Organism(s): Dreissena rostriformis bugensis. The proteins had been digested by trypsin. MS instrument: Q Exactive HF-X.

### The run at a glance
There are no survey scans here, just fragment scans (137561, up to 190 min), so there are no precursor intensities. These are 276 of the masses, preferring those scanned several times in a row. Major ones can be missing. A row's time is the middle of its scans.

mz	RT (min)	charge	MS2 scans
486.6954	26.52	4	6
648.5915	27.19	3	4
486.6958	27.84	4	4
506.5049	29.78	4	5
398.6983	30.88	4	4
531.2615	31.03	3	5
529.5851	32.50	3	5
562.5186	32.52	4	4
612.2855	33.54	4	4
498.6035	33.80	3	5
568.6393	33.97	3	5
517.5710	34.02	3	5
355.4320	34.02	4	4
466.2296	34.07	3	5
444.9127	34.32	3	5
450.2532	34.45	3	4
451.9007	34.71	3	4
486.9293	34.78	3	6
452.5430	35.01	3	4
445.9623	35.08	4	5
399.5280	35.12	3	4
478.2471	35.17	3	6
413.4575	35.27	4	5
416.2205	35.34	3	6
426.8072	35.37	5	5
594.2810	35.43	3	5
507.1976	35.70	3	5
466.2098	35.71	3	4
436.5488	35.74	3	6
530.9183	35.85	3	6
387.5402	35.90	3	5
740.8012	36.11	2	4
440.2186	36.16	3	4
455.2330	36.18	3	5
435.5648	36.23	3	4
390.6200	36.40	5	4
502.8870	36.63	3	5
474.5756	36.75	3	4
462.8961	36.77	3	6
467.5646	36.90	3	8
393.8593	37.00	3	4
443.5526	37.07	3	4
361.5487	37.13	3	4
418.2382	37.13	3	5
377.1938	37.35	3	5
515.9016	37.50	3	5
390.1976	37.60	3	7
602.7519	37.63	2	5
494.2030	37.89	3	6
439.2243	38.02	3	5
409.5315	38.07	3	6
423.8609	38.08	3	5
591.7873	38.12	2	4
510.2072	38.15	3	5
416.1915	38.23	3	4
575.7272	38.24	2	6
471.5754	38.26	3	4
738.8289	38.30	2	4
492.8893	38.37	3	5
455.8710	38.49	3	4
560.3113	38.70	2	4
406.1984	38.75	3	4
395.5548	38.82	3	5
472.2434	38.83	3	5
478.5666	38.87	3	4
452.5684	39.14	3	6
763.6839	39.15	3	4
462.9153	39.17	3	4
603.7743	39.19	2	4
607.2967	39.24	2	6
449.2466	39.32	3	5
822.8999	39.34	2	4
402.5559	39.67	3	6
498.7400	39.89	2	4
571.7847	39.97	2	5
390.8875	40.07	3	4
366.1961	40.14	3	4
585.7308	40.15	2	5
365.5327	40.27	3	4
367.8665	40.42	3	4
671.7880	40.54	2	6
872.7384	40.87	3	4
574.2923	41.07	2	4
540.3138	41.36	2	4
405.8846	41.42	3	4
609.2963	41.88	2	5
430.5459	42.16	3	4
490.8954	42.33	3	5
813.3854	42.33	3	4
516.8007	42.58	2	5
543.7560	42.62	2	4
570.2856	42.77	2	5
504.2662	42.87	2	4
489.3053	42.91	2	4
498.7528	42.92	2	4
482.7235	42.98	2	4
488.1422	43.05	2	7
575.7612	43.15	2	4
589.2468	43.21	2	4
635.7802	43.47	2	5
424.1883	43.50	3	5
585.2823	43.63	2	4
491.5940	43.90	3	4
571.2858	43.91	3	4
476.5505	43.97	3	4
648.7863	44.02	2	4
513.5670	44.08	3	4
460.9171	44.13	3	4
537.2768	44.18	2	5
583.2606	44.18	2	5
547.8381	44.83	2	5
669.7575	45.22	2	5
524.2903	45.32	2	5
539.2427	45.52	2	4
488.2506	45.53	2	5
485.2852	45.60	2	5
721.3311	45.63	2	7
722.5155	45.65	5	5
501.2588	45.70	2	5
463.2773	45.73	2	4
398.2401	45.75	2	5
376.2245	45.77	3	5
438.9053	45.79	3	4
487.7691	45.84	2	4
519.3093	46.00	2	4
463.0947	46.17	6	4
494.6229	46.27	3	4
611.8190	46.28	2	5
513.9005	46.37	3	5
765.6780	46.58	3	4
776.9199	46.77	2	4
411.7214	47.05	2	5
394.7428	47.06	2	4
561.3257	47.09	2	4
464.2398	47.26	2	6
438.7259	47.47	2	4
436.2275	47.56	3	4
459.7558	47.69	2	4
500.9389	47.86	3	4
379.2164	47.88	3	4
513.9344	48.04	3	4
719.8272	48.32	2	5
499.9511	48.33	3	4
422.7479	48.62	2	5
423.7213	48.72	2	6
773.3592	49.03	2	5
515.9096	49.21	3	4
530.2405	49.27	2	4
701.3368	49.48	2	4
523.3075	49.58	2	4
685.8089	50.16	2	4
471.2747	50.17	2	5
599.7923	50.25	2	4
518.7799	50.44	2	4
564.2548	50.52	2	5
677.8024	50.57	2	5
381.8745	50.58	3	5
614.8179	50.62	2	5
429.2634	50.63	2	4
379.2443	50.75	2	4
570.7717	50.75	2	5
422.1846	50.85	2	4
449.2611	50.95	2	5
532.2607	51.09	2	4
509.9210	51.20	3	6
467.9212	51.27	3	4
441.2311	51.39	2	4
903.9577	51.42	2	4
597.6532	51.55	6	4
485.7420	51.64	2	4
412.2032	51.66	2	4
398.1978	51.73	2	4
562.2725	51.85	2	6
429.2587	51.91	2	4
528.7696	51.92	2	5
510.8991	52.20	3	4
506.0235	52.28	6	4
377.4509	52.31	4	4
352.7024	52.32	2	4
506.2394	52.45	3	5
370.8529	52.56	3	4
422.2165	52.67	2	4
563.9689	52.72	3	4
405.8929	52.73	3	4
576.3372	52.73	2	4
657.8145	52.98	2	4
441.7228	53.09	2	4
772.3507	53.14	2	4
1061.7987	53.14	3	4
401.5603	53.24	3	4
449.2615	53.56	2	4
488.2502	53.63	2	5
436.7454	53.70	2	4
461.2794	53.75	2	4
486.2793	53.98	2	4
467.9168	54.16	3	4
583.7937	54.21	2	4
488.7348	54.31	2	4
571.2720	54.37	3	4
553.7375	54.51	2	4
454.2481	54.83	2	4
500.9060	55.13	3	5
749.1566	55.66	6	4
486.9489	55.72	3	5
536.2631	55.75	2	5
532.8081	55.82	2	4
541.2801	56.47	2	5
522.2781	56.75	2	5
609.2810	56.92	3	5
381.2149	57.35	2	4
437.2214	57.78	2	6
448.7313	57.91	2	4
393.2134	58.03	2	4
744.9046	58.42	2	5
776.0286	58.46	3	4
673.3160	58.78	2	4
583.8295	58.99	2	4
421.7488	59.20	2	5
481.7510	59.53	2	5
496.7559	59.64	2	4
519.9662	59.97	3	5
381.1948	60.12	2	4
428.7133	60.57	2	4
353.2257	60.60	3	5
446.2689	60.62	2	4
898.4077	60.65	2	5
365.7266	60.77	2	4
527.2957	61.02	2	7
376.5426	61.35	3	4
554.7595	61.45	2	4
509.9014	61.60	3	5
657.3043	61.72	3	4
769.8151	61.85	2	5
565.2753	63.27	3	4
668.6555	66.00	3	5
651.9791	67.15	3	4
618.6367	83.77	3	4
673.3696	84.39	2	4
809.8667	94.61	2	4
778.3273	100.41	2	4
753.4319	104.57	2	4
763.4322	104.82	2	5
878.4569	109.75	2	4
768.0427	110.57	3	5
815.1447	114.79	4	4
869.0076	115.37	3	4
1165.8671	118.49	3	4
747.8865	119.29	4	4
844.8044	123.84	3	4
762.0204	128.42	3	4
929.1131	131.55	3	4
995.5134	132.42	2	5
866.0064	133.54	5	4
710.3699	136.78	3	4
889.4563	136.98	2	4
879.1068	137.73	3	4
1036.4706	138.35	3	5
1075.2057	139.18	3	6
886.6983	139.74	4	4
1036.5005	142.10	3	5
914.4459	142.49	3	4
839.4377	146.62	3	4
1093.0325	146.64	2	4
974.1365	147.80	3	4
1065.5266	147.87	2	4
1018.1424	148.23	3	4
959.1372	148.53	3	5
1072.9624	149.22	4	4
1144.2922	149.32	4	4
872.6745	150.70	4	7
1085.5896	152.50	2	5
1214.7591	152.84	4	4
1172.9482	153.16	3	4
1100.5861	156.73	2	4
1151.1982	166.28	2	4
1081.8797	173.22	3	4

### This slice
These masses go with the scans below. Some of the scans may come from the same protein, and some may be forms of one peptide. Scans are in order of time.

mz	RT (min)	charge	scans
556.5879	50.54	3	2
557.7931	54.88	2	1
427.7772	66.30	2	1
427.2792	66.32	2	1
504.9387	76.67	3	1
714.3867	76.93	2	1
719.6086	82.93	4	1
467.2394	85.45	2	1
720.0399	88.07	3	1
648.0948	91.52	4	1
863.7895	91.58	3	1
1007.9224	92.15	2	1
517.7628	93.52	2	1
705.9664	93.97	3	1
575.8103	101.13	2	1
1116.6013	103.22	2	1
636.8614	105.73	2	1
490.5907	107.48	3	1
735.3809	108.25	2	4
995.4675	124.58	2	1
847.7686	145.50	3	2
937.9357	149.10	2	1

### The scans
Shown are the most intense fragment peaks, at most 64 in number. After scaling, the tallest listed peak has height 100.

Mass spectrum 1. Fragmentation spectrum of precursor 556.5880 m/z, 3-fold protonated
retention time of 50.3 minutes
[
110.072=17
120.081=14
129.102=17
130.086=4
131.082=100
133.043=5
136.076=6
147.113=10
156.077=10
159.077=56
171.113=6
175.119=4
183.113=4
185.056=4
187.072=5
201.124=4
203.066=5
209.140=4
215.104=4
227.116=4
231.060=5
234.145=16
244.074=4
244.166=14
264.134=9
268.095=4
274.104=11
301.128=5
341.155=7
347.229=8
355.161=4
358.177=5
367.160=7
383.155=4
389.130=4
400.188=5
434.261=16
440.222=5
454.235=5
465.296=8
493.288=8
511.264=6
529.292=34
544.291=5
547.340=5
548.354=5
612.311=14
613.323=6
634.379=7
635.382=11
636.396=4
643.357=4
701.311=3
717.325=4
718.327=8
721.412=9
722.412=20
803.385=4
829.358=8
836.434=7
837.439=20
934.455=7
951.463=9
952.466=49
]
Explained peaks: 147.113 = y1 +K, 244.166 = y2 +P, 544.291 = y4 +YH, 643.357 = y5 +V, 803.385 = y6 +C[Carbamidomethyl], 358.177 = b3 +DNK, 129.102 = y1-H2O, 130.086 = y1-NH3, 264.134 = y4-NH3 2+, 110.072 = imm H, 120.081 = imm F, 133.043 = imm C(cam), 136.076 = imm Y
Interpretation: DNKDGTFSC[Carbamidomethyl]VYHPK - fairly high
Source protein: Uncharacterized protein (DPMN_118122, A0A9D4JN80, Dreissena polymorpha)

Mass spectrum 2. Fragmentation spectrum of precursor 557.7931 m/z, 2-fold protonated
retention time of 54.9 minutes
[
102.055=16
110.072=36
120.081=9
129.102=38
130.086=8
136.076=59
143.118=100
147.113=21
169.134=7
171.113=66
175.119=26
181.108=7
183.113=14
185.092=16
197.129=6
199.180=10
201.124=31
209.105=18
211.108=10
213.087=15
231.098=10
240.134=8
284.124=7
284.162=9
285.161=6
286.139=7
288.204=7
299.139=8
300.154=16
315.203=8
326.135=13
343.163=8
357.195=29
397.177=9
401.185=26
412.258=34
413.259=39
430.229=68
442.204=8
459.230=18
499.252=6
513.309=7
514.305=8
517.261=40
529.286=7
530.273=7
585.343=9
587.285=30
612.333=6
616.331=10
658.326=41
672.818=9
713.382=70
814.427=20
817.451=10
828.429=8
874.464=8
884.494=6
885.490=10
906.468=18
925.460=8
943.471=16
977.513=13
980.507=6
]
Explained peaks: 147.113 = y1 +K, 430.229 = y4 +PGE, 517.261 = y5 +S, 616.331 = y6 +V, 713.382 = y7 +P, 357.195 = y7 2+, 814.427 = y8 +T, 943.471 = y9 +E, 171.113 = b2 +GL, 300.154 = b3 +E, 129.102 = y1-H2O, 130.086 = y1-NH3, 499.252 = y5-H2O, 925.460 = y9-H2O, 143.118 = a2, 284.124 = internal-PGE, 284.162 = internal-PVS, 102.055 = imm E
Interpretation: GLETPVSPGEK via the M+1 peak - high
Source protein: Uncharacterized protein (DPMN_118122, A0A9D4JN80, Dreissena polymorpha)

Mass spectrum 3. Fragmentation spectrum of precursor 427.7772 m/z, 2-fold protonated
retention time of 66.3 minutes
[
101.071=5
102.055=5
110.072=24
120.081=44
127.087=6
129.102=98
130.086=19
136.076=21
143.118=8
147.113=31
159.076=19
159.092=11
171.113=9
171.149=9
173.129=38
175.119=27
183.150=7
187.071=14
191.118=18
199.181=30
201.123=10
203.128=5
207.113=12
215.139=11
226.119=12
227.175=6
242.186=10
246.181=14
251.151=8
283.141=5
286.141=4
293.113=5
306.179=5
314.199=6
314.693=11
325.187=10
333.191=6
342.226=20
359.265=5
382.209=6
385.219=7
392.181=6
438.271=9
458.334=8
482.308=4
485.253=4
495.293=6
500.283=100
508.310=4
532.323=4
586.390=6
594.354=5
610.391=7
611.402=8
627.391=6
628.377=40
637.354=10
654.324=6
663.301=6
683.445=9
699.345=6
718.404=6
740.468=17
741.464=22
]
Explained peaks: 147.113 = y1 +K, 246.181 = y2 +V, 359.265 = y3 +L, 458.334 = y4 +V, 586.390 = y5 +Q, 683.445 = y6 +P, 342.226 = y6 2+, 740.468 = y7 +G, 171.113 = b2 +LG, 495.293 = b5 +PQV, 129.102 = y1-H2O, 130.086 = y1-NH3, 143.118 = a2, 101.071 = imm Q
Interpretation: LGPQVLVK via the M+1 peak - fairly high
Source protein: Uncharacterized protein (DPMN_118122, A0A9D4JN80, Dreissena polymorpha)

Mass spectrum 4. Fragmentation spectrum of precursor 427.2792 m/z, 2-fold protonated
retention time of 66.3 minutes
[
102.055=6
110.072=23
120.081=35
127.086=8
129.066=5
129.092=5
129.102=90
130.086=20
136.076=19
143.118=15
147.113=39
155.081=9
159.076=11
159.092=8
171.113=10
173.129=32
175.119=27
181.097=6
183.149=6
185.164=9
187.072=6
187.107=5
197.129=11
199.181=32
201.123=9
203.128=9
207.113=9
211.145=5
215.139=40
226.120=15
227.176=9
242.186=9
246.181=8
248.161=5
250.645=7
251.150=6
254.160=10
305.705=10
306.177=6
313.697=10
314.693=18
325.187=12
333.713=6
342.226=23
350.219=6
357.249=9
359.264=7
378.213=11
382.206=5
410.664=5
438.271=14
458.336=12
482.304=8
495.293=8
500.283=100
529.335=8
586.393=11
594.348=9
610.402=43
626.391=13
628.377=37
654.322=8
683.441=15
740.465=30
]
Explained peaks: 147.113 = y1 +K, 246.181 = y2 +V, 359.264 = y3 +L, 458.336 = y4 +V, 586.393 = y5 +Q, 683.441 = y6 +P, 342.226 = y6 2+, 740.465 = y7 +G, 171.113 = b2 +LG, 495.293 = b5 +PQV, 129.102 = y1-H2O, 130.086 = y1-NH3, 333.713 = y6-NH3 2+, 378.213 = b4-H2O, 143.118 = a2, 325.187 = internal-PQV, 382.206 = internal-GPQV, 438.271 = internal-PQVL
Interpretation: LGPQVLVK - high
Source protein: Uncharacterized protein (DPMN_118122, A0A9D4JN80, Dreissena polymorpha)

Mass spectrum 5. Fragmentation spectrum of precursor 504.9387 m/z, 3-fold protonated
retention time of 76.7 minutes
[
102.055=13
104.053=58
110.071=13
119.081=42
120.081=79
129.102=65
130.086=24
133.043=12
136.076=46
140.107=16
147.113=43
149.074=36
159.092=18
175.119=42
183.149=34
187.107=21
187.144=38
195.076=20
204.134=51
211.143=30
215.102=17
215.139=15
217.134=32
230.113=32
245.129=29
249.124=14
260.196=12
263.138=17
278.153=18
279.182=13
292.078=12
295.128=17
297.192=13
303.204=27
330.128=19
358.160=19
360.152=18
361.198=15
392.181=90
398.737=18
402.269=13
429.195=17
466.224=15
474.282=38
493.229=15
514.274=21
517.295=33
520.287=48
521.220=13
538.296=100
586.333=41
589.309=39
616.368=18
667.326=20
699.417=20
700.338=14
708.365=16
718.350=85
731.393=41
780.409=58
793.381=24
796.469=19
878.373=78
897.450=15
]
Explained peaks: 147.113 = y1 +K, 204.134 = y2 +G, 303.204 = y3 +V, 402.269 = y4 +V, 517.295 = y5 +D, 616.368 = y6 +V, 731.393 = y7 +D, 297.192 = b3 +KPA, 538.296 = b6 +PGS, 897.450 = b9 +PFD, 129.102 = y1-H2O, 130.086 = y1-NH3, 187.107 = y2-NH3, 279.182 = b3-H2O, 217.134 = b5-H2O 2+, 520.287 = b6-H2O, 330.128 = internal-DVD, 429.195 = internal-DVDV, 120.081 = imm F
Interpretation: KPAPGSPFDVDVVGK - high
Source protein: Uncharacterized protein (DPMN_118122, A0A9D4JN80, Dreissena polymorpha)

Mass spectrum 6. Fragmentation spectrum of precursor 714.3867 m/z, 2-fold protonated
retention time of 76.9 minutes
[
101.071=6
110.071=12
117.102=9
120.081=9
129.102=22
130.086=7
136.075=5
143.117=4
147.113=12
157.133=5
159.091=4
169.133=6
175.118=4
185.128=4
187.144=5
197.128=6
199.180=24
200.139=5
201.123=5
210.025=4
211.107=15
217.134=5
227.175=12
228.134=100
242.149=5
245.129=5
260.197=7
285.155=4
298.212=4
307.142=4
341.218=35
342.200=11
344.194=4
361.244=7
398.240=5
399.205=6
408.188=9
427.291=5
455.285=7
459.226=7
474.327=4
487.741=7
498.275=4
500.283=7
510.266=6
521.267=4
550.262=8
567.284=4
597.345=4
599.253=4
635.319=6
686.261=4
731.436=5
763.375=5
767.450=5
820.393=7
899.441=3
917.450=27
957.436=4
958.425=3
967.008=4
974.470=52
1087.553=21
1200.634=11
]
Explained peaks: 147.113 = y1 +K, 635.319 = y5, 763.375 = y7 +GA, 820.393 = y8 +G, 917.450 = y9 +P, 459.226 = y9 2+, 974.470 = y10 +G, 487.741 = y10 2+, 1087.553 = y11 +I, 1200.634 = y12 +I, 228.134 = b2 +VQ, 341.218 = b3 +I, 129.102 = y1-H2O, 130.086 = y1-NH3, 899.441 = y9-H2O, 957.436 = y10-NH3, 211.107 = b2-NH3, 200.139 = a2, 199.180 = internal-II-CO, 201.123 = internal-VT, 227.175 = internal-II, 242.149 = internal-QI, 285.155 = internal-ANV, 101.071 = imm Q
Interpretation: VQIIGPGGANVTC[Propionamide]K - medium
Source protein: Uncharacterized protein (DPMN_118122, A0A9D4JN80, Dreissena polymorpha), if the peptide is right

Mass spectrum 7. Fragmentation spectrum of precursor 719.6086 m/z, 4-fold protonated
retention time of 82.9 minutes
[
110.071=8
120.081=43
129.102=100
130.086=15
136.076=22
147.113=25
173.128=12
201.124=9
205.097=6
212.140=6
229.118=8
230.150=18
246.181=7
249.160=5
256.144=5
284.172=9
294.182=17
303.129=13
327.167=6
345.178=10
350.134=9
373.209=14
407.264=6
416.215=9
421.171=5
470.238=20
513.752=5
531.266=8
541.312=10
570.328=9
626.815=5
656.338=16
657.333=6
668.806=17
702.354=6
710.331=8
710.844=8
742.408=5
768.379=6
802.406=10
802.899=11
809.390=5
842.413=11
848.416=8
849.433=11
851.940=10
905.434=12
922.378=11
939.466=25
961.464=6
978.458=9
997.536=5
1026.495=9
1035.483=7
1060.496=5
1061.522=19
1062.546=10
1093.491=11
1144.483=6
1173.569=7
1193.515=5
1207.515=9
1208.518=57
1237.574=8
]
Explained peaks: 147.113 = y1 +K, 284.172 = y2 +H, 541.312 = y5 +TGV, 656.338 = y6 +D, 842.413 = y7 +W, 939.466 = y8 +P, 470.238 = y8 2+, 1026.495 = y9 +S, 513.752 = y9 2+, 1173.569 = y10 +F, 303.129 = b3 +STN, 416.215 = b4 +L, 742.408 = b7 +KPT, 702.354 = b13 2+, 802.406 = b15 2+ +EA, 851.940 = b16 2+ +V, 129.102 = y1-H2O, 130.086 = y1-NH3, 809.390 = y14-H2O 2+, 327.167 = internal-SKE-H2O, 345.178 = internal-SKE, 350.134 = internal-EGY, 421.171 = internal-GYEA, 110.071 = imm H, 120.081 = imm F, 136.076 = imm Y
Interpretation: STNLKPTPSKEGYEAVFSPWDTGVHK - high
Source protein: Uncharacterized protein (DPMN_118122, A0A9D4JN80, Dreissena polymorpha)

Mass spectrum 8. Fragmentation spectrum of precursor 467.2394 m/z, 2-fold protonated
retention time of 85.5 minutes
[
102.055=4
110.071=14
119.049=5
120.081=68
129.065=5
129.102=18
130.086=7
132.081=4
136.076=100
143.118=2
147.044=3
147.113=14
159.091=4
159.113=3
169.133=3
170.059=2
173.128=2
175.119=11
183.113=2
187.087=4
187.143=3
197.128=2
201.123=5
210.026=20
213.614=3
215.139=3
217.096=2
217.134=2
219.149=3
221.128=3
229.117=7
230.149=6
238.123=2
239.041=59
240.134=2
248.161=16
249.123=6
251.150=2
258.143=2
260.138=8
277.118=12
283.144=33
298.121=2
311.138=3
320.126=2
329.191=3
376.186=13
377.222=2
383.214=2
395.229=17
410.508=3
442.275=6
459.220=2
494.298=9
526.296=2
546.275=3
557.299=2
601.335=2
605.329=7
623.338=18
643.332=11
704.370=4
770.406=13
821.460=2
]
Explained peaks: 147.113 = y1 +K, 248.161 = y2 +T, 395.229 = y3 +F, 494.298 = y4 +V, 623.338 = y5 +E, 770.406 = y6 +F, 311.138 = b2 +YF, 129.102 = y1-H2O, 130.086 = y1-NH3, 230.149 = y2-H2O, 377.222 = y3-H2O, 605.329 = y5-H2O, 283.144 = a2, 201.123 = internal-EV-CO, 221.128 = internal-FT-CO, 229.117 = internal-EV, 249.123 = internal-FT, 277.118 = internal-FE, 376.186 = internal-FEV, 102.055 = imm E, 120.081 = imm F, 136.076 = imm Y
Interpretation: YFEVFTK - high
Source protein: Uncharacterized protein (DPMN_118122, A0A9D4JN80, Dreissena polymorpha)

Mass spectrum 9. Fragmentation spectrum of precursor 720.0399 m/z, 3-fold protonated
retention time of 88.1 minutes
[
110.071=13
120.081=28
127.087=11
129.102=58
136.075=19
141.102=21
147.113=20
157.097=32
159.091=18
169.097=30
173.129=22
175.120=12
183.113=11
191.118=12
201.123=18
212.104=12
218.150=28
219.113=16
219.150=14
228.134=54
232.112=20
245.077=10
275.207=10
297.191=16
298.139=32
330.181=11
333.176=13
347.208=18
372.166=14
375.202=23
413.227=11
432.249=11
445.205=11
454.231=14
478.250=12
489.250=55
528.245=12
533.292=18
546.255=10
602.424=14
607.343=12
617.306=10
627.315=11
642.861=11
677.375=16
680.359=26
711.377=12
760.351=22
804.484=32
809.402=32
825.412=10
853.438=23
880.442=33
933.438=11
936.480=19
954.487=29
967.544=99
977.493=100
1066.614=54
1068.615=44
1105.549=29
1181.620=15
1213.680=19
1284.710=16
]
Explained peaks: 147.113 = y1 +K, 218.150 = y2 +A, 333.176 = y3 +D, 432.249 = y4 +V, 533.292 = y5 +T, 680.359 = y6 +F, 809.402 = y7 +E, 880.442 = y8 +A, 977.493 = y9 +P, 489.250 = y9 2+, 1105.549 = y10 +Q, 1181.620 = b12, 129.102 = y1-H2O, 201.123 = y2-NH3, 127.087 = a2, 298.139 = internal-PAE, 445.205 = internal-PAEF, 546.255 = internal-PAEFT, 120.081 = imm F
Interpretation: PGLEKDGVTVGQPAEFTVDAK - fairly high; PGLEKDGVTGVQPAEFTVDAK - very low
Source protein: Uncharacterized protein (DPMN_118122, A0A9D4JN80, Dreissena polymorpha)

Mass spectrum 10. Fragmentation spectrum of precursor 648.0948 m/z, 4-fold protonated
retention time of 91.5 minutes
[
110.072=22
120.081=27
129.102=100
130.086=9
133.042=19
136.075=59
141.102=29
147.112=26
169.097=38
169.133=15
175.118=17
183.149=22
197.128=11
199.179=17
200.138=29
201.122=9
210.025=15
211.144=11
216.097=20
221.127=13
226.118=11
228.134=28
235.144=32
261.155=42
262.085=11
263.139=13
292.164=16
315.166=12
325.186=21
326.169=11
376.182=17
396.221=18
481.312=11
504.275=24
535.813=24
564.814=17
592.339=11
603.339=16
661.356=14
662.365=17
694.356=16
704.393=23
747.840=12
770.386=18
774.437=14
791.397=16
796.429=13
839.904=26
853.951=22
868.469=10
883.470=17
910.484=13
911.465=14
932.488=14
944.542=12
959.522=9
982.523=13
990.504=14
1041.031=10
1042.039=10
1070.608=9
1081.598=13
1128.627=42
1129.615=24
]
Explained peaks: none made
Interpretation: unknown

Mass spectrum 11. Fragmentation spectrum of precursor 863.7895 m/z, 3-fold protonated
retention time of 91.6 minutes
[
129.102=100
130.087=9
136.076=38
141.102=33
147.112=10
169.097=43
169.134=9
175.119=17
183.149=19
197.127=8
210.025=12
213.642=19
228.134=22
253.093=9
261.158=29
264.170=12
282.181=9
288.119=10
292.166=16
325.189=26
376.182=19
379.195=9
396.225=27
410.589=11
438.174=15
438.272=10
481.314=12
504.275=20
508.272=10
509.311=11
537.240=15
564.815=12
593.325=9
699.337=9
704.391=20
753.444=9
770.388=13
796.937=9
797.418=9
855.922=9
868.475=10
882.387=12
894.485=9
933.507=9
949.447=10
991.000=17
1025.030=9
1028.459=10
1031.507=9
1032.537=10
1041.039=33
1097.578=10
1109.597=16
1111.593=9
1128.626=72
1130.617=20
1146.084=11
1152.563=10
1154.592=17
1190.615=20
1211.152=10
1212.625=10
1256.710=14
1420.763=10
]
Explained peaks: 147.112 = y1 +K, 261.158 = y2 +N, 376.182 = y3 +D, 504.275 = y4 +K, 1128.626 = y10, 564.815 = y10 2+, 1256.710 = y11 +K, 1041.039 = y18 2+, 1097.578 = y19 2+ +I, 1154.592 = y20 2+ +N, 1211.152 = y21 2+ +L, 169.097 = b2 +AP, 282.181 = b3 +L, 396.225 = b4 +N, 509.311 = b5 +I, 770.388 = b7 +TC[Carbamidomethyl], 129.102 = y1-H2O, 130.087 = y1-NH3, 1111.593 = y10-NH3, 1032.537 = y18-NH3 2+, 1146.084 = y20-NH3 2+, 264.170 = b3-H2O, 379.195 = b4-NH3, 593.325 = b6-NH3, 1152.563 = b11-H2O, 141.102 = a2, 481.314 = a5, 169.134 = internal-PV-CO, 197.127 = internal-PV, 228.134 = internal-LN, 288.119 = internal-DAT, 292.166 = internal-YK, 325.189 = internal-PLN, 438.272 = internal-PLNI, 136.076 = imm Y
Interpretation: APLNITC[Carbamidomethyl]IDATYKPVE[Methyl]VSVKDNK - very low; APLNITC[Carbamidomethyl]IDATYKPVEVSVK[Methyl]DNK - very low
Source protein: Uncharacterized protein (DPMN_118122, A0A9D4JN80, Dreissena polymorpha), if the peptide is right

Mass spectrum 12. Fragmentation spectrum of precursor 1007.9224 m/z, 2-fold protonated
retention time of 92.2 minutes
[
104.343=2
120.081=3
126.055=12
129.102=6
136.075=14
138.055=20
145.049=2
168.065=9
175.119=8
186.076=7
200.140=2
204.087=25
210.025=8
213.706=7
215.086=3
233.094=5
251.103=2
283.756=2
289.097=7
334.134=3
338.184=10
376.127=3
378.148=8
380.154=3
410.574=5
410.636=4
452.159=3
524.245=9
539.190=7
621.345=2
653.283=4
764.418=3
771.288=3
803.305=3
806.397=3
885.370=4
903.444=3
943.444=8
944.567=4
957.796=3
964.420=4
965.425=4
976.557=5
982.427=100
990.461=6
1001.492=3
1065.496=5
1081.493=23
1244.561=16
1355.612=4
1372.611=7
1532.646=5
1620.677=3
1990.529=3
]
Explained peaks: 175.119 = y1 +R, 338.184 = y2 +Y, 524.245 = y4 +GE, 653.283 = y5 +E, 885.370 = y7 +TM, 982.427 = y8 +P, 1081.493 = y9 +V, 1244.561 = y10 +Y, 1372.611 = y11 +Q, 1532.646 = y12 +C[Carbamidomethyl], 233.094 = b2 +MT, 771.288 = b6, 964.420 = y8-H2O, 1355.612 = y11-NH3, 215.086 = b2-H2O, 378.148 = b3-H2O, 251.103 = internal-YS, 289.097 = internal-C[Carbamidomethyl]Q, 376.127 = internal-SC[Carbamidomethyl]Q, 452.159 = internal-C[Carbamidomethyl]QY, 539.190 = internal-YSC[Carbamidomethyl]Q, 136.075 = imm Y, 965.425 = y8-H2O iso1
Interpretation: MTYSC[Carbamidomethyl]QYVPTMEGEYR - high
Source protein: Uncharacterized protein (DPMN_118122, A0A9D4JN80, Dreissena polymorpha)

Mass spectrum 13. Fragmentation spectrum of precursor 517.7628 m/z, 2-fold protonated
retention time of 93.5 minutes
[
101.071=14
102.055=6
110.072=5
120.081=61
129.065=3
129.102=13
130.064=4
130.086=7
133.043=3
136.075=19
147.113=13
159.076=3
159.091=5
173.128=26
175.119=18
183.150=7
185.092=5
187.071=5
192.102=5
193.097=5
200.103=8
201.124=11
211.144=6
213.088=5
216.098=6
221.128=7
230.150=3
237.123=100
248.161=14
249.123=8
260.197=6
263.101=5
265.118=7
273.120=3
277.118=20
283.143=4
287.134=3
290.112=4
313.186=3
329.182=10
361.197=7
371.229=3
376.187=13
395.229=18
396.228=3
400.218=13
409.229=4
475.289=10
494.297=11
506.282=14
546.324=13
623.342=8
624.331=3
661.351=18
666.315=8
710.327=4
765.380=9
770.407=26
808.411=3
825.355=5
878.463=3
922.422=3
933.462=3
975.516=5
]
Relative to scan 8, this peptide measures about 101.05 Da heavier. Recurring here: that scan's y1, y2, y3, y4, y5 and y6.
Explained peaks: 147.113 = y1 +K, 248.161 = y2 +T, 395.229 = y3 +F, 494.297 = y4 +V, 623.342 = y5 +E, 770.407 = y6 +F, 933.462 = y7 +Y, 265.118 = b2 +TY, 129.102 = y1-H2O, 130.086 = y1-NH3, 230.150 = y2-H2O, 237.123 = a2, 221.128 = internal-FT-CO, 249.123 = internal-FT, 277.118 = internal-FE, 376.187 = internal-FEV, 102.055 = imm E, 120.081 = imm F, 136.075 = imm Y
Interpretation: TYFEVFTK - high
Source protein: Uncharacterized protein (DPMN_118122, A0A9D4JN80, Dreissena polymorpha)
Further peaks fit a co-eluting peptide: TVQAIETFDASQLK [z=3] - 201.124 = b2, 260.197 = y2, 329.182 = b3, 400.218 = b4, 475.289 = y4, 546.324 = y5, 661.351 = y6

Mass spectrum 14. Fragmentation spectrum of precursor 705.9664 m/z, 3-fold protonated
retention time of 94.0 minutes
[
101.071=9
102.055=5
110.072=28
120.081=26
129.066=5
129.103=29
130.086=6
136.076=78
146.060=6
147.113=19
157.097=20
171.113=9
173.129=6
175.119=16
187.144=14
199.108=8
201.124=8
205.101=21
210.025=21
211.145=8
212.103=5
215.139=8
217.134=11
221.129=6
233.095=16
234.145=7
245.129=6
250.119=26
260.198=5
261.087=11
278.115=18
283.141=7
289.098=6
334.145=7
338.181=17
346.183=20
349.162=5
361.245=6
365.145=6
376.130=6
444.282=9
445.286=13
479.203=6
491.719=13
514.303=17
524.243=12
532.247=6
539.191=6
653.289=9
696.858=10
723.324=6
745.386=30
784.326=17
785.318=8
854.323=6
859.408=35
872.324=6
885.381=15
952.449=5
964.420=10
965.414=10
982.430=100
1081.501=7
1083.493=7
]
Against scan 12, this peptide measures about 101.05 Da heavier. Shared peaks include scan 12's y1, y2, y4, y5, y7, y8 and y9. Moved by the same mass: scan 12's b2 to 334.145 (b3 here), b6 to 872.324 (b7 here).
Explained peaks: 175.119 = y1 +R, 338.181 = y2 +Y, 524.243 = y4 +GE, 653.289 = y5 +E, 784.326 = y6 +M, 885.381 = y7 +T, 982.430 = y8 +P, 491.719 = y8 2+, 1081.501 = y9 +V, 233.095 = b2 +TM, 334.145 = b3 +T, 872.324 = b7, 964.420 = y8-H2O, 965.414 = y8-NH3, 532.247 = y9-H2O 2+, 479.203 = b4-H2O, 854.323 = b7-H2O, 205.101 = a2, 171.113 = internal-PT-CO, 199.108 = internal-PT, 289.098 = internal-C[Carbamidomethyl]Q, 376.130 = internal-SC[Carbamidomethyl]Q, 539.191 = internal-YSC[Carbamidomethyl]Q, 101.071 = imm Q, 102.055 = imm E, 136.076 = imm Y
Interpretation: TMTYSC[Carbamidomethyl]QYVPTMEGEYR - high
Source protein: Uncharacterized protein (DPMN_118122, A0A9D4JN80, Dreissena polymorpha)

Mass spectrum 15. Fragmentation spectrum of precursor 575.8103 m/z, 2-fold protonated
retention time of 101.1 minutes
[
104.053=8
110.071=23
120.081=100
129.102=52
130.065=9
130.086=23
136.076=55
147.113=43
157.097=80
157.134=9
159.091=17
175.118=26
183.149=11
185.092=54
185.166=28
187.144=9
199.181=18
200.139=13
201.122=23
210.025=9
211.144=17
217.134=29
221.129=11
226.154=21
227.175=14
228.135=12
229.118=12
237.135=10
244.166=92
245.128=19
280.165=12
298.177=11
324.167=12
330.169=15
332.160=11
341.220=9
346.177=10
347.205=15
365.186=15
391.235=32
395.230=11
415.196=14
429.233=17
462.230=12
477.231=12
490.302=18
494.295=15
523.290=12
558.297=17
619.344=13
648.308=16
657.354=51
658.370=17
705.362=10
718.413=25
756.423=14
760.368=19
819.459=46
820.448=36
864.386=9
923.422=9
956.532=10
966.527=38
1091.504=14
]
Explained peaks: 147.113 = y1 +K, 244.166 = y2 +P, 391.235 = y3 +F, 490.302 = y4 +V, 619.344 = y5 +E, 718.413 = y6 +V, 819.459 = y7 +T, 966.527 = y8 +F, 185.092 = b2 +SP, 332.160 = b3 +F, 129.102 = y1-H2O, 130.086 = y1-NH3, 226.154 = y2-H2O, 523.290 = y9-H2O 2+, 415.196 = b4-H2O, 157.097 = a2, 201.122 = internal-TV, 217.134 = internal-PF-CO, 229.118 = internal-VE, 245.128 = internal-PF, 346.177 = internal-PFT, 429.233 = internal-TVEV, 477.231 = internal-FTVE, 120.081 = imm F
Interpretation: SPFTVEVFPK - high
Source protein: Uncharacterized protein (DPMN_118122, A0A9D4JN80, Dreissena polymorpha)

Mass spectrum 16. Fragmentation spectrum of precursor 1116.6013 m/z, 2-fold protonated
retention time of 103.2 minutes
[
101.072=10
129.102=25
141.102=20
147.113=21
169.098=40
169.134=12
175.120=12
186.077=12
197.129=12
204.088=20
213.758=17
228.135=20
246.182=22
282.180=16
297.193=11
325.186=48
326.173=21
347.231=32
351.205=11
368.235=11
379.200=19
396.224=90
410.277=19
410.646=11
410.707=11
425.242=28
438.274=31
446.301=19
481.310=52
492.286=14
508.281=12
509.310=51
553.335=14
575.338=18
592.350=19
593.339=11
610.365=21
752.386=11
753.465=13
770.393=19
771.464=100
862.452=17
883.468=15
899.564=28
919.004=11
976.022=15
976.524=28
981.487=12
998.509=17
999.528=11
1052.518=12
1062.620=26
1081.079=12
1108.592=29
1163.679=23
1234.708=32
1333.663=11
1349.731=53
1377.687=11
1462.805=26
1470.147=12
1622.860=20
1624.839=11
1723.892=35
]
Explained peaks: none made
Interpretation: none found

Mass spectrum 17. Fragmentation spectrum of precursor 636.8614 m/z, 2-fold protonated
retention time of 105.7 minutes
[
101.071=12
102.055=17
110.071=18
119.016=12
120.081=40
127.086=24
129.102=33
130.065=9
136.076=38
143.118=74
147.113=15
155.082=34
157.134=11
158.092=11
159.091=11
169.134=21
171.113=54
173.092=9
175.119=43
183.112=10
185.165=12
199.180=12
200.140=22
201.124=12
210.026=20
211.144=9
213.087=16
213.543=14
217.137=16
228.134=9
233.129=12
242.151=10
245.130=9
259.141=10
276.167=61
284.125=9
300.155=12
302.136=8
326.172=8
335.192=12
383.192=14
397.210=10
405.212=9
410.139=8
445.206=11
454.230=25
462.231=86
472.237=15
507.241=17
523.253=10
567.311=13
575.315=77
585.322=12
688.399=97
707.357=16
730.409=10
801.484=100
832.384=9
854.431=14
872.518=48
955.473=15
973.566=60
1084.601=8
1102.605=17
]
Explained peaks: 175.119 = y1 +R, 276.167 = y2 +T, 405.212 = y3 +E, 462.231 = y4 +G, 575.315 = y5 +L, 688.399 = y6 +L, 801.484 = y7 +I, 872.518 = y8 +A, 973.566 = y9 +T, 1102.605 = y10 +E, 171.113 = b2 +GL, 300.155 = b3 +E, 472.237 = b5 +TA, 585.322 = b6 +I, 158.092 = y1-NH3, 259.141 = y2-NH3, 445.206 = y4-NH3, 1084.601 = y10-H2O, 383.192 = b4-H2O, 454.230 = b5-H2O, 567.311 = b6-H2O, 143.118 = a2, 155.082 = internal-TA-H2O, 173.092 = internal-TA, 284.125 = internal-ETA-H2O, 302.136 = internal-ETA, 102.055 = imm E
Interpretation: GLETAILLGETR - high
Source protein: Uncharacterized protein (DPMN_118122, A0A9D4JN80, Dreissena polymorpha)

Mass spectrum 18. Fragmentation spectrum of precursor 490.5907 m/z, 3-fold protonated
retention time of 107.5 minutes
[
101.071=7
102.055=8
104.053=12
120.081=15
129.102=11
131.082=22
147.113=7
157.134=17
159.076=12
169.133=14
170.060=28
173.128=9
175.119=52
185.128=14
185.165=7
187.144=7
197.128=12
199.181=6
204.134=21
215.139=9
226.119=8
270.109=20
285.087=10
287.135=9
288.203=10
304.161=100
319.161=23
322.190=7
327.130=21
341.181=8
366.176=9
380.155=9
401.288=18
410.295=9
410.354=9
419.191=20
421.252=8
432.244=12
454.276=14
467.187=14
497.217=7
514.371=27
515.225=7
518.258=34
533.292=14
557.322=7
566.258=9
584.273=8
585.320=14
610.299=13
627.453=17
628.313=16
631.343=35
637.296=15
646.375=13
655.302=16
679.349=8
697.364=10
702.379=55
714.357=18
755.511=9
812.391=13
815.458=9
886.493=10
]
Explained peaks: 175.119 = y1 +R, 304.161 = y2 +E, 419.191 = y3 +D, 518.258 = y4 +V, 631.343 = y5 +L, 702.379 = y6 +A, 815.458 = y7 +I, 886.493 = y8 +A, 159.076 = b2 +SA, 584.273 = b7, 655.302 = b8 +A, 287.135 = y2-NH3, 467.187 = b6-H2O, 566.258 = b7-H2O, 637.296 = b8-H2O, 131.082 = a2, 157.134 = internal-AI-CO, 185.128 = internal-AI, 226.119 = internal-AGP, 270.109 = internal-PGD, 327.130 = internal-GPGD, 102.055 = imm E
Interpretation: SAGPGDVAIALVDER - high
Source protein: Uncharacterized protein (DPMN_118122, A0A9D4JN80, Dreissena polymorpha)

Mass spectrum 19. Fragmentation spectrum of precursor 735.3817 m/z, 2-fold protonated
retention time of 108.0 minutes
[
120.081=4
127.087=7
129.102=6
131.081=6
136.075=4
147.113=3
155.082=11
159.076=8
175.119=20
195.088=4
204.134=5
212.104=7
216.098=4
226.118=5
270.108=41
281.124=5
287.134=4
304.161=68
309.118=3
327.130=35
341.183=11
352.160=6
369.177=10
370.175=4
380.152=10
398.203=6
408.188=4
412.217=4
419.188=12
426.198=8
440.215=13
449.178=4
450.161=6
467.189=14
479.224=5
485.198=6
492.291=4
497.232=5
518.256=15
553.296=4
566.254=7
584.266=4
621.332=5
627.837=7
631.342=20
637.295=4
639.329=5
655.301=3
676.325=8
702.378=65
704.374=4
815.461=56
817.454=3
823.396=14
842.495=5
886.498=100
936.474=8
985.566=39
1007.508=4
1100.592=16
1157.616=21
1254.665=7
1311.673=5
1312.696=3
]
Same neutral mass as scan 18, at another charge. Shared peaks include that scan's y1, y2, y3, y4, y5, y6, y7 and y8.
Explained peaks: 175.119 = y1 +R, 304.161 = y2 +E, 419.188 = y3 +D, 518.256 = y4 +V, 631.342 = y5 +L, 702.378 = y6 +A, 815.461 = y7 +I, 886.498 = y8 +A, 985.566 = y9 +V, 1100.592 = y10 +D, 1157.616 = y11 +G, 1254.665 = y12 +P, 627.837 = y12 2+, 159.076 = b2 +SA, 216.098 = b3 +G, 370.175 = b5 +PG, 485.198 = b6 +D, 584.266 = b7 +V, 655.301 = b8 +A, 287.134 = y2-NH3, 352.160 = b5-H2O, 467.189 = b6-H2O, 566.254 = b7-H2O, 637.295 = b8-H2O, 131.081 = a2, 127.087 = internal-GP-CO, 155.082 = internal-GP, 212.104 = internal-GPG, 226.118 = internal-AGP, 270.108 = internal-PGD, 327.130 = internal-GPGD, 369.177 = internal-PGDV, 440.215 = internal-PGDVA, 553.296 = internal-PGDVAI
Interpretation: SAGPGDVAIALVDER - high
Source protein: Uncharacterized protein (DPMN_118122, A0A9D4JN80, Dreissena polymorpha)

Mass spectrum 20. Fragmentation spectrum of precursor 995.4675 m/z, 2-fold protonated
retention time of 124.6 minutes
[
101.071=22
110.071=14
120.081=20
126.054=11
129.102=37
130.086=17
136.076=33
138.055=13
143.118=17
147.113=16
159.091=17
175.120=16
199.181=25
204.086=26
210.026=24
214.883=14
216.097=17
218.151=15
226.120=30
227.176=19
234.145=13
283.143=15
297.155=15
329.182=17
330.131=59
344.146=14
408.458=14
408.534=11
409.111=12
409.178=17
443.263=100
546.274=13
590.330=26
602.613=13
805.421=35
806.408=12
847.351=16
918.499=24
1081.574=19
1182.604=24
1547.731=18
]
Explained peaks: 147.113 = y1 +K, 218.151 = y2 +A, 443.263 = y4 +PQ, 590.330 = y5 +F, 805.421 = y7 +SQ, 918.499 = y8 +L, 1081.574 = y9 +Y, 1182.604 = y10 +T, 1547.731 = y13 +SMM[Oxidation], 330.131 = b3 +VDD, 129.102 = y1-H2O, 130.086 = y1-NH3, 329.182 = y3-NH3, 216.097 = internal-SQ, 226.120 = internal-PQ, 297.155 = internal-PQA, 344.146 = internal-DDL, 101.071 = imm Q, 120.081 = imm F, 136.076 = imm Y
Interpretation: VDDLSMM[Oxidation]TYLSQFPQAK - low; VDDLSM[Oxidation]MTYLSQFPQAK - very low
Source protein: Uncharacterized protein (DPMN_118122, A0A9D4JN80, Dreissena polymorpha)

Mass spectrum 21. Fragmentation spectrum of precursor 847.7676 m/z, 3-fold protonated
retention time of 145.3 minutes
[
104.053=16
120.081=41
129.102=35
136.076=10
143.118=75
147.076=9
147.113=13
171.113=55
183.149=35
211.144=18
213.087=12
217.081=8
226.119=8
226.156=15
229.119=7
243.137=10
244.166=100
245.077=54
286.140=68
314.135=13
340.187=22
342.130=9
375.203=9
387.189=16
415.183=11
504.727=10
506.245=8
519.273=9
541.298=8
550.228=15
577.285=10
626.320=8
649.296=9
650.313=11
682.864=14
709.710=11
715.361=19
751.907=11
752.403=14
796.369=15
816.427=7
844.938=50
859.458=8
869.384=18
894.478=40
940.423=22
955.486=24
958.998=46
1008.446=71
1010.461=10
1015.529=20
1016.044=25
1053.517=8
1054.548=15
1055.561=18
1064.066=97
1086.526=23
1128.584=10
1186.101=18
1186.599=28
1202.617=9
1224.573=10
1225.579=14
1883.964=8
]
Explained peaks: 147.113 = y1 +K, 244.166 = y2 +P, 375.203 = y3 +M, 650.313 = y6 +TSS, 751.907 = y13 2+, 816.427 = y14 2+ +E, 844.938 = y15 2+ +G, 894.478 = y16 2+ +V, 958.998 = y17 2+ +E, 1015.529 = y18 2+ +I, 1064.066 = y19 2+ +P, 1128.584 = y20 2+ +E, 1186.101 = y21 2+ +D, 171.113 = b2 +GL, 286.140 = b3 +D, 415.183 = b4 +E, 129.102 = y1-H2O, 226.156 = y2-H2O, 859.458 = y8-NH3, 1055.561 = y19-NH3 2+, 143.118 = a2, 387.189 = a4, 183.149 = internal-PI-CO, 211.144 = internal-PI, 217.081 = internal-DE-CO, 229.119 = internal-LD, 243.137 = internal-IE, 245.077 = internal-DE, 340.187 = internal-EPI, 342.130 = internal-DEP, 104.053 = imm M, 752.403 = y13 2+ iso1, 1186.599 = y21 2+ iso1
Interpretation: GLDEPIEVGEMRPIEIITSSMPK - high
Source protein: Uncharacterized protein (DPMN_118122, A0A9D4JN80, Dreissena polymorpha)

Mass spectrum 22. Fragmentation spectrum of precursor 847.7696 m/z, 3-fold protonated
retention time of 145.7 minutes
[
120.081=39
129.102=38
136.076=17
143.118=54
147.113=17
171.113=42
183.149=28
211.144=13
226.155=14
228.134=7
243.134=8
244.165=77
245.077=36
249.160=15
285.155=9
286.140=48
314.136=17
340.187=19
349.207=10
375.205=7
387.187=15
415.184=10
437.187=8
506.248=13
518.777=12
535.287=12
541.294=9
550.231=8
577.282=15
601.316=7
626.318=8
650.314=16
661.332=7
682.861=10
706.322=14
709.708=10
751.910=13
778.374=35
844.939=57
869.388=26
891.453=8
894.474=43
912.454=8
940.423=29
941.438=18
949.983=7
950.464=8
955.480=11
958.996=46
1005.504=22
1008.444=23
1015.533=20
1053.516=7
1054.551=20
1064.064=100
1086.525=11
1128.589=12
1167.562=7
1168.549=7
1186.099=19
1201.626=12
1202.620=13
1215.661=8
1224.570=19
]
The same precursor as scan 21 and at about the same time. The peaks in common include that scan's y13 2+, y15 2+, y16 2+, y17 2+, y18 2+, y19 2+, y20 2+ and y21 2+.
Explained peaks: 147.113 = y1 +K, 244.165 = y2 +P, 375.205 = y3 +M, 650.314 = y6 +TSS, 1215.661 = y11, 751.910 = y13 2+ +MR, 844.939 = y15 2+ +GE, 894.474 = y16 2+ +V, 958.996 = y17 2+ +E, 1015.533 = y18 2+ +I, 1064.064 = y19 2+ +P, 1128.589 = y20 2+ +E, 1186.099 = y21 2+ +D, 171.113 = b2 +GL, 286.140 = b3 +D, 415.184 = b4 +E, 129.102 = y1-H2O, 226.155 = y2-H2O, 949.983 = y17-H2O 2+, 143.118 = a2, 387.187 = a4, 183.149 = internal-PI-CO, 211.144 = internal-PI, 243.134 = internal-IE, 245.077 = internal-DE, 340.187 = internal-EPI
Interpretation: GLDEPIEVGEMRPIEIITSSMPK - high
Source protein: Uncharacterized protein (DPMN_118122, A0A9D4JN80, Dreissena polymorpha)
Further peaks fit a co-eluting peptide: YIC[Carbamidomethyl]LDNGIELENVNIGADWTTK [z=3] - 349.207 = y3, 437.187 = b3, 535.287 = y4, 778.374 = y7, 891.453 = y8, 1005.504 = y9

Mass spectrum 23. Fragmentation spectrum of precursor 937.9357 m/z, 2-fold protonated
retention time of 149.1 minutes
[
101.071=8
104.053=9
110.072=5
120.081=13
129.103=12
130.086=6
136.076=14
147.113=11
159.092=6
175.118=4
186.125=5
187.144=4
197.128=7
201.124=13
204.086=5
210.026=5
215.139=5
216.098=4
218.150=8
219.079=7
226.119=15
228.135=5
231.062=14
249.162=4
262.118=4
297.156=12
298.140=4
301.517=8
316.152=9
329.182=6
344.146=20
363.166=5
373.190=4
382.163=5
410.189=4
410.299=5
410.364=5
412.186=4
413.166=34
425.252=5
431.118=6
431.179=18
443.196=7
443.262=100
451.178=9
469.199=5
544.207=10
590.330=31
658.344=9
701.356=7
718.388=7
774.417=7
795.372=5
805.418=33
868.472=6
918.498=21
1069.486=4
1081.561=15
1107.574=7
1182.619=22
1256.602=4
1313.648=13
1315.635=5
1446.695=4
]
Explained peaks: 147.113 = y1 +K, 218.150 = y2 +A, 443.262 = y4 +PQ, 590.330 = y5 +F, 718.388 = y6 +Q, 805.418 = y7 +S, 918.498 = y8 +L, 1081.561 = y9 +Y, 1182.619 = y10 +T, 1313.648 = y11 +M, 231.062 = b2 +DD, 344.146 = b3 +L, 431.179 = b4 +S, 129.103 = y1-H2O, 130.086 = y1-NH3, 201.124 = y2-NH3, 329.182 = y3-NH3, 425.252 = y4-H2O, 701.356 = y6-NH3, 413.166 = b4-H2O, 544.207 = b5-H2O, 316.152 = a3, 216.098 = internal-SQ, 219.079 = internal-SM, 226.119 = internal-PQ, 297.156 = internal-PQA, 363.166 = internal-SQF, 373.190 = internal-QFP, 101.071 = imm Q, 104.053 = imm M, 120.081 = imm F, 136.076 = imm Y
Interpretation: DDLSMMTYLSQFPQAK - high
Source protein: Uncharacterized protein (DPMN_118122, A0A9D4JN80, Dreissena polymorpha)

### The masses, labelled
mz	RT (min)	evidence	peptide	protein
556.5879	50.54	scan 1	DNKDGTFSC[Carbamidomethyl]VYHPK	Uncharacterized protein (A0A9D4JN80)
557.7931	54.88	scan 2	GLETPVSPGEK via the M+1 peak	Uncharacterized protein (A0A9D4JN80)
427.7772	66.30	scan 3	LGPQVLVK via the M+1 peak	Uncharacterized protein (A0A9D4JN80)
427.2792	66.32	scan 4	LGPQVLVK	Uncharacterized protein (A0A9D4JN80)
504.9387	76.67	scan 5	KPAPGSPFDVDVVGK	Uncharacterized protein (A0A9D4JN80)
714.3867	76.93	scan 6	VQIIGPGGANVTC[Propionamide]K (uncertain)	Uncharacterized protein (A0A9D4JN80), if the peptide is right
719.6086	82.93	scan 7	STNLKPTPSKEGYEAVFSPWDTGVHK	Uncharacterized protein (A0A9D4JN80)
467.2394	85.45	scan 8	YFEVFTK	Uncharacterized protein (A0A9D4JN80)
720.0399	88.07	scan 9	PGLEKDGVTVGQPAEFTVDAK	Uncharacterized protein (A0A9D4JN80)
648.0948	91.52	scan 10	unlabelled	-
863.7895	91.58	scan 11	APLNITC[Carbamidomethyl]IDATYKPVE[Methyl]VSVKDNK (only a guess)	Uncharacterized protein (A0A9D4JN80), if the peptide is right
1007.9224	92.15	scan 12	MTYSC[Carbamidomethyl]QYVPTMEGEYR	Uncharacterized protein (A0A9D4JN80)
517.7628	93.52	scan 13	TYFEVFTK	Uncharacterized protein (A0A9D4JN80)
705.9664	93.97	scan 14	TMTYSC[Carbamidomethyl]QYVPTMEGEYR	Uncharacterized protein (A0A9D4JN80)
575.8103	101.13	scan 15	SPFTVEVFPK	Uncharacterized protein (A0A9D4JN80)
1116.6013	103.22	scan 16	unlabelled	-
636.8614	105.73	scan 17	GLETAILLGETR	Uncharacterized protein (A0A9D4JN80)
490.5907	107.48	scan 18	SAGPGDVAIALVDER	Uncharacterized protein (A0A9D4JN80)
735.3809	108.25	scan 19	SAGPGDVAIALVDER	Uncharacterized protein (A0A9D4JN80)
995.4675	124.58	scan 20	VDDLSMM[Oxidation]TYLSQFPQAK (site uncertain)	Uncharacterized protein (A0A9D4JN80)
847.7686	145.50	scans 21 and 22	GLDEPIEVGEMRPIEIITSSMPK	Uncharacterized protein (A0A9D4JN80)
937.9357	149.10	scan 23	DDLSMMTYLSQFPQAK	Uncharacterized protein (A0A9D4JN80)

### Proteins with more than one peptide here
- Scans 1, 2, 3, 4, 5, 7, 8, 9, 12, 13, 14, 15, 17, 18, 19, 20, 21, 22 and 23: 16 peptides of Uncharacterized protein (DPMN_118122, A0A9D4JN80, Dreissena polymorpha). These scans cover residues 25-41, 112-128, 175-182, 455-475, 500-513, 572-586, 647-658, 718-763, 817-826, 884-909 and 1064-1074 of its 3838 residues. Scans 6 and 11 may belong here too.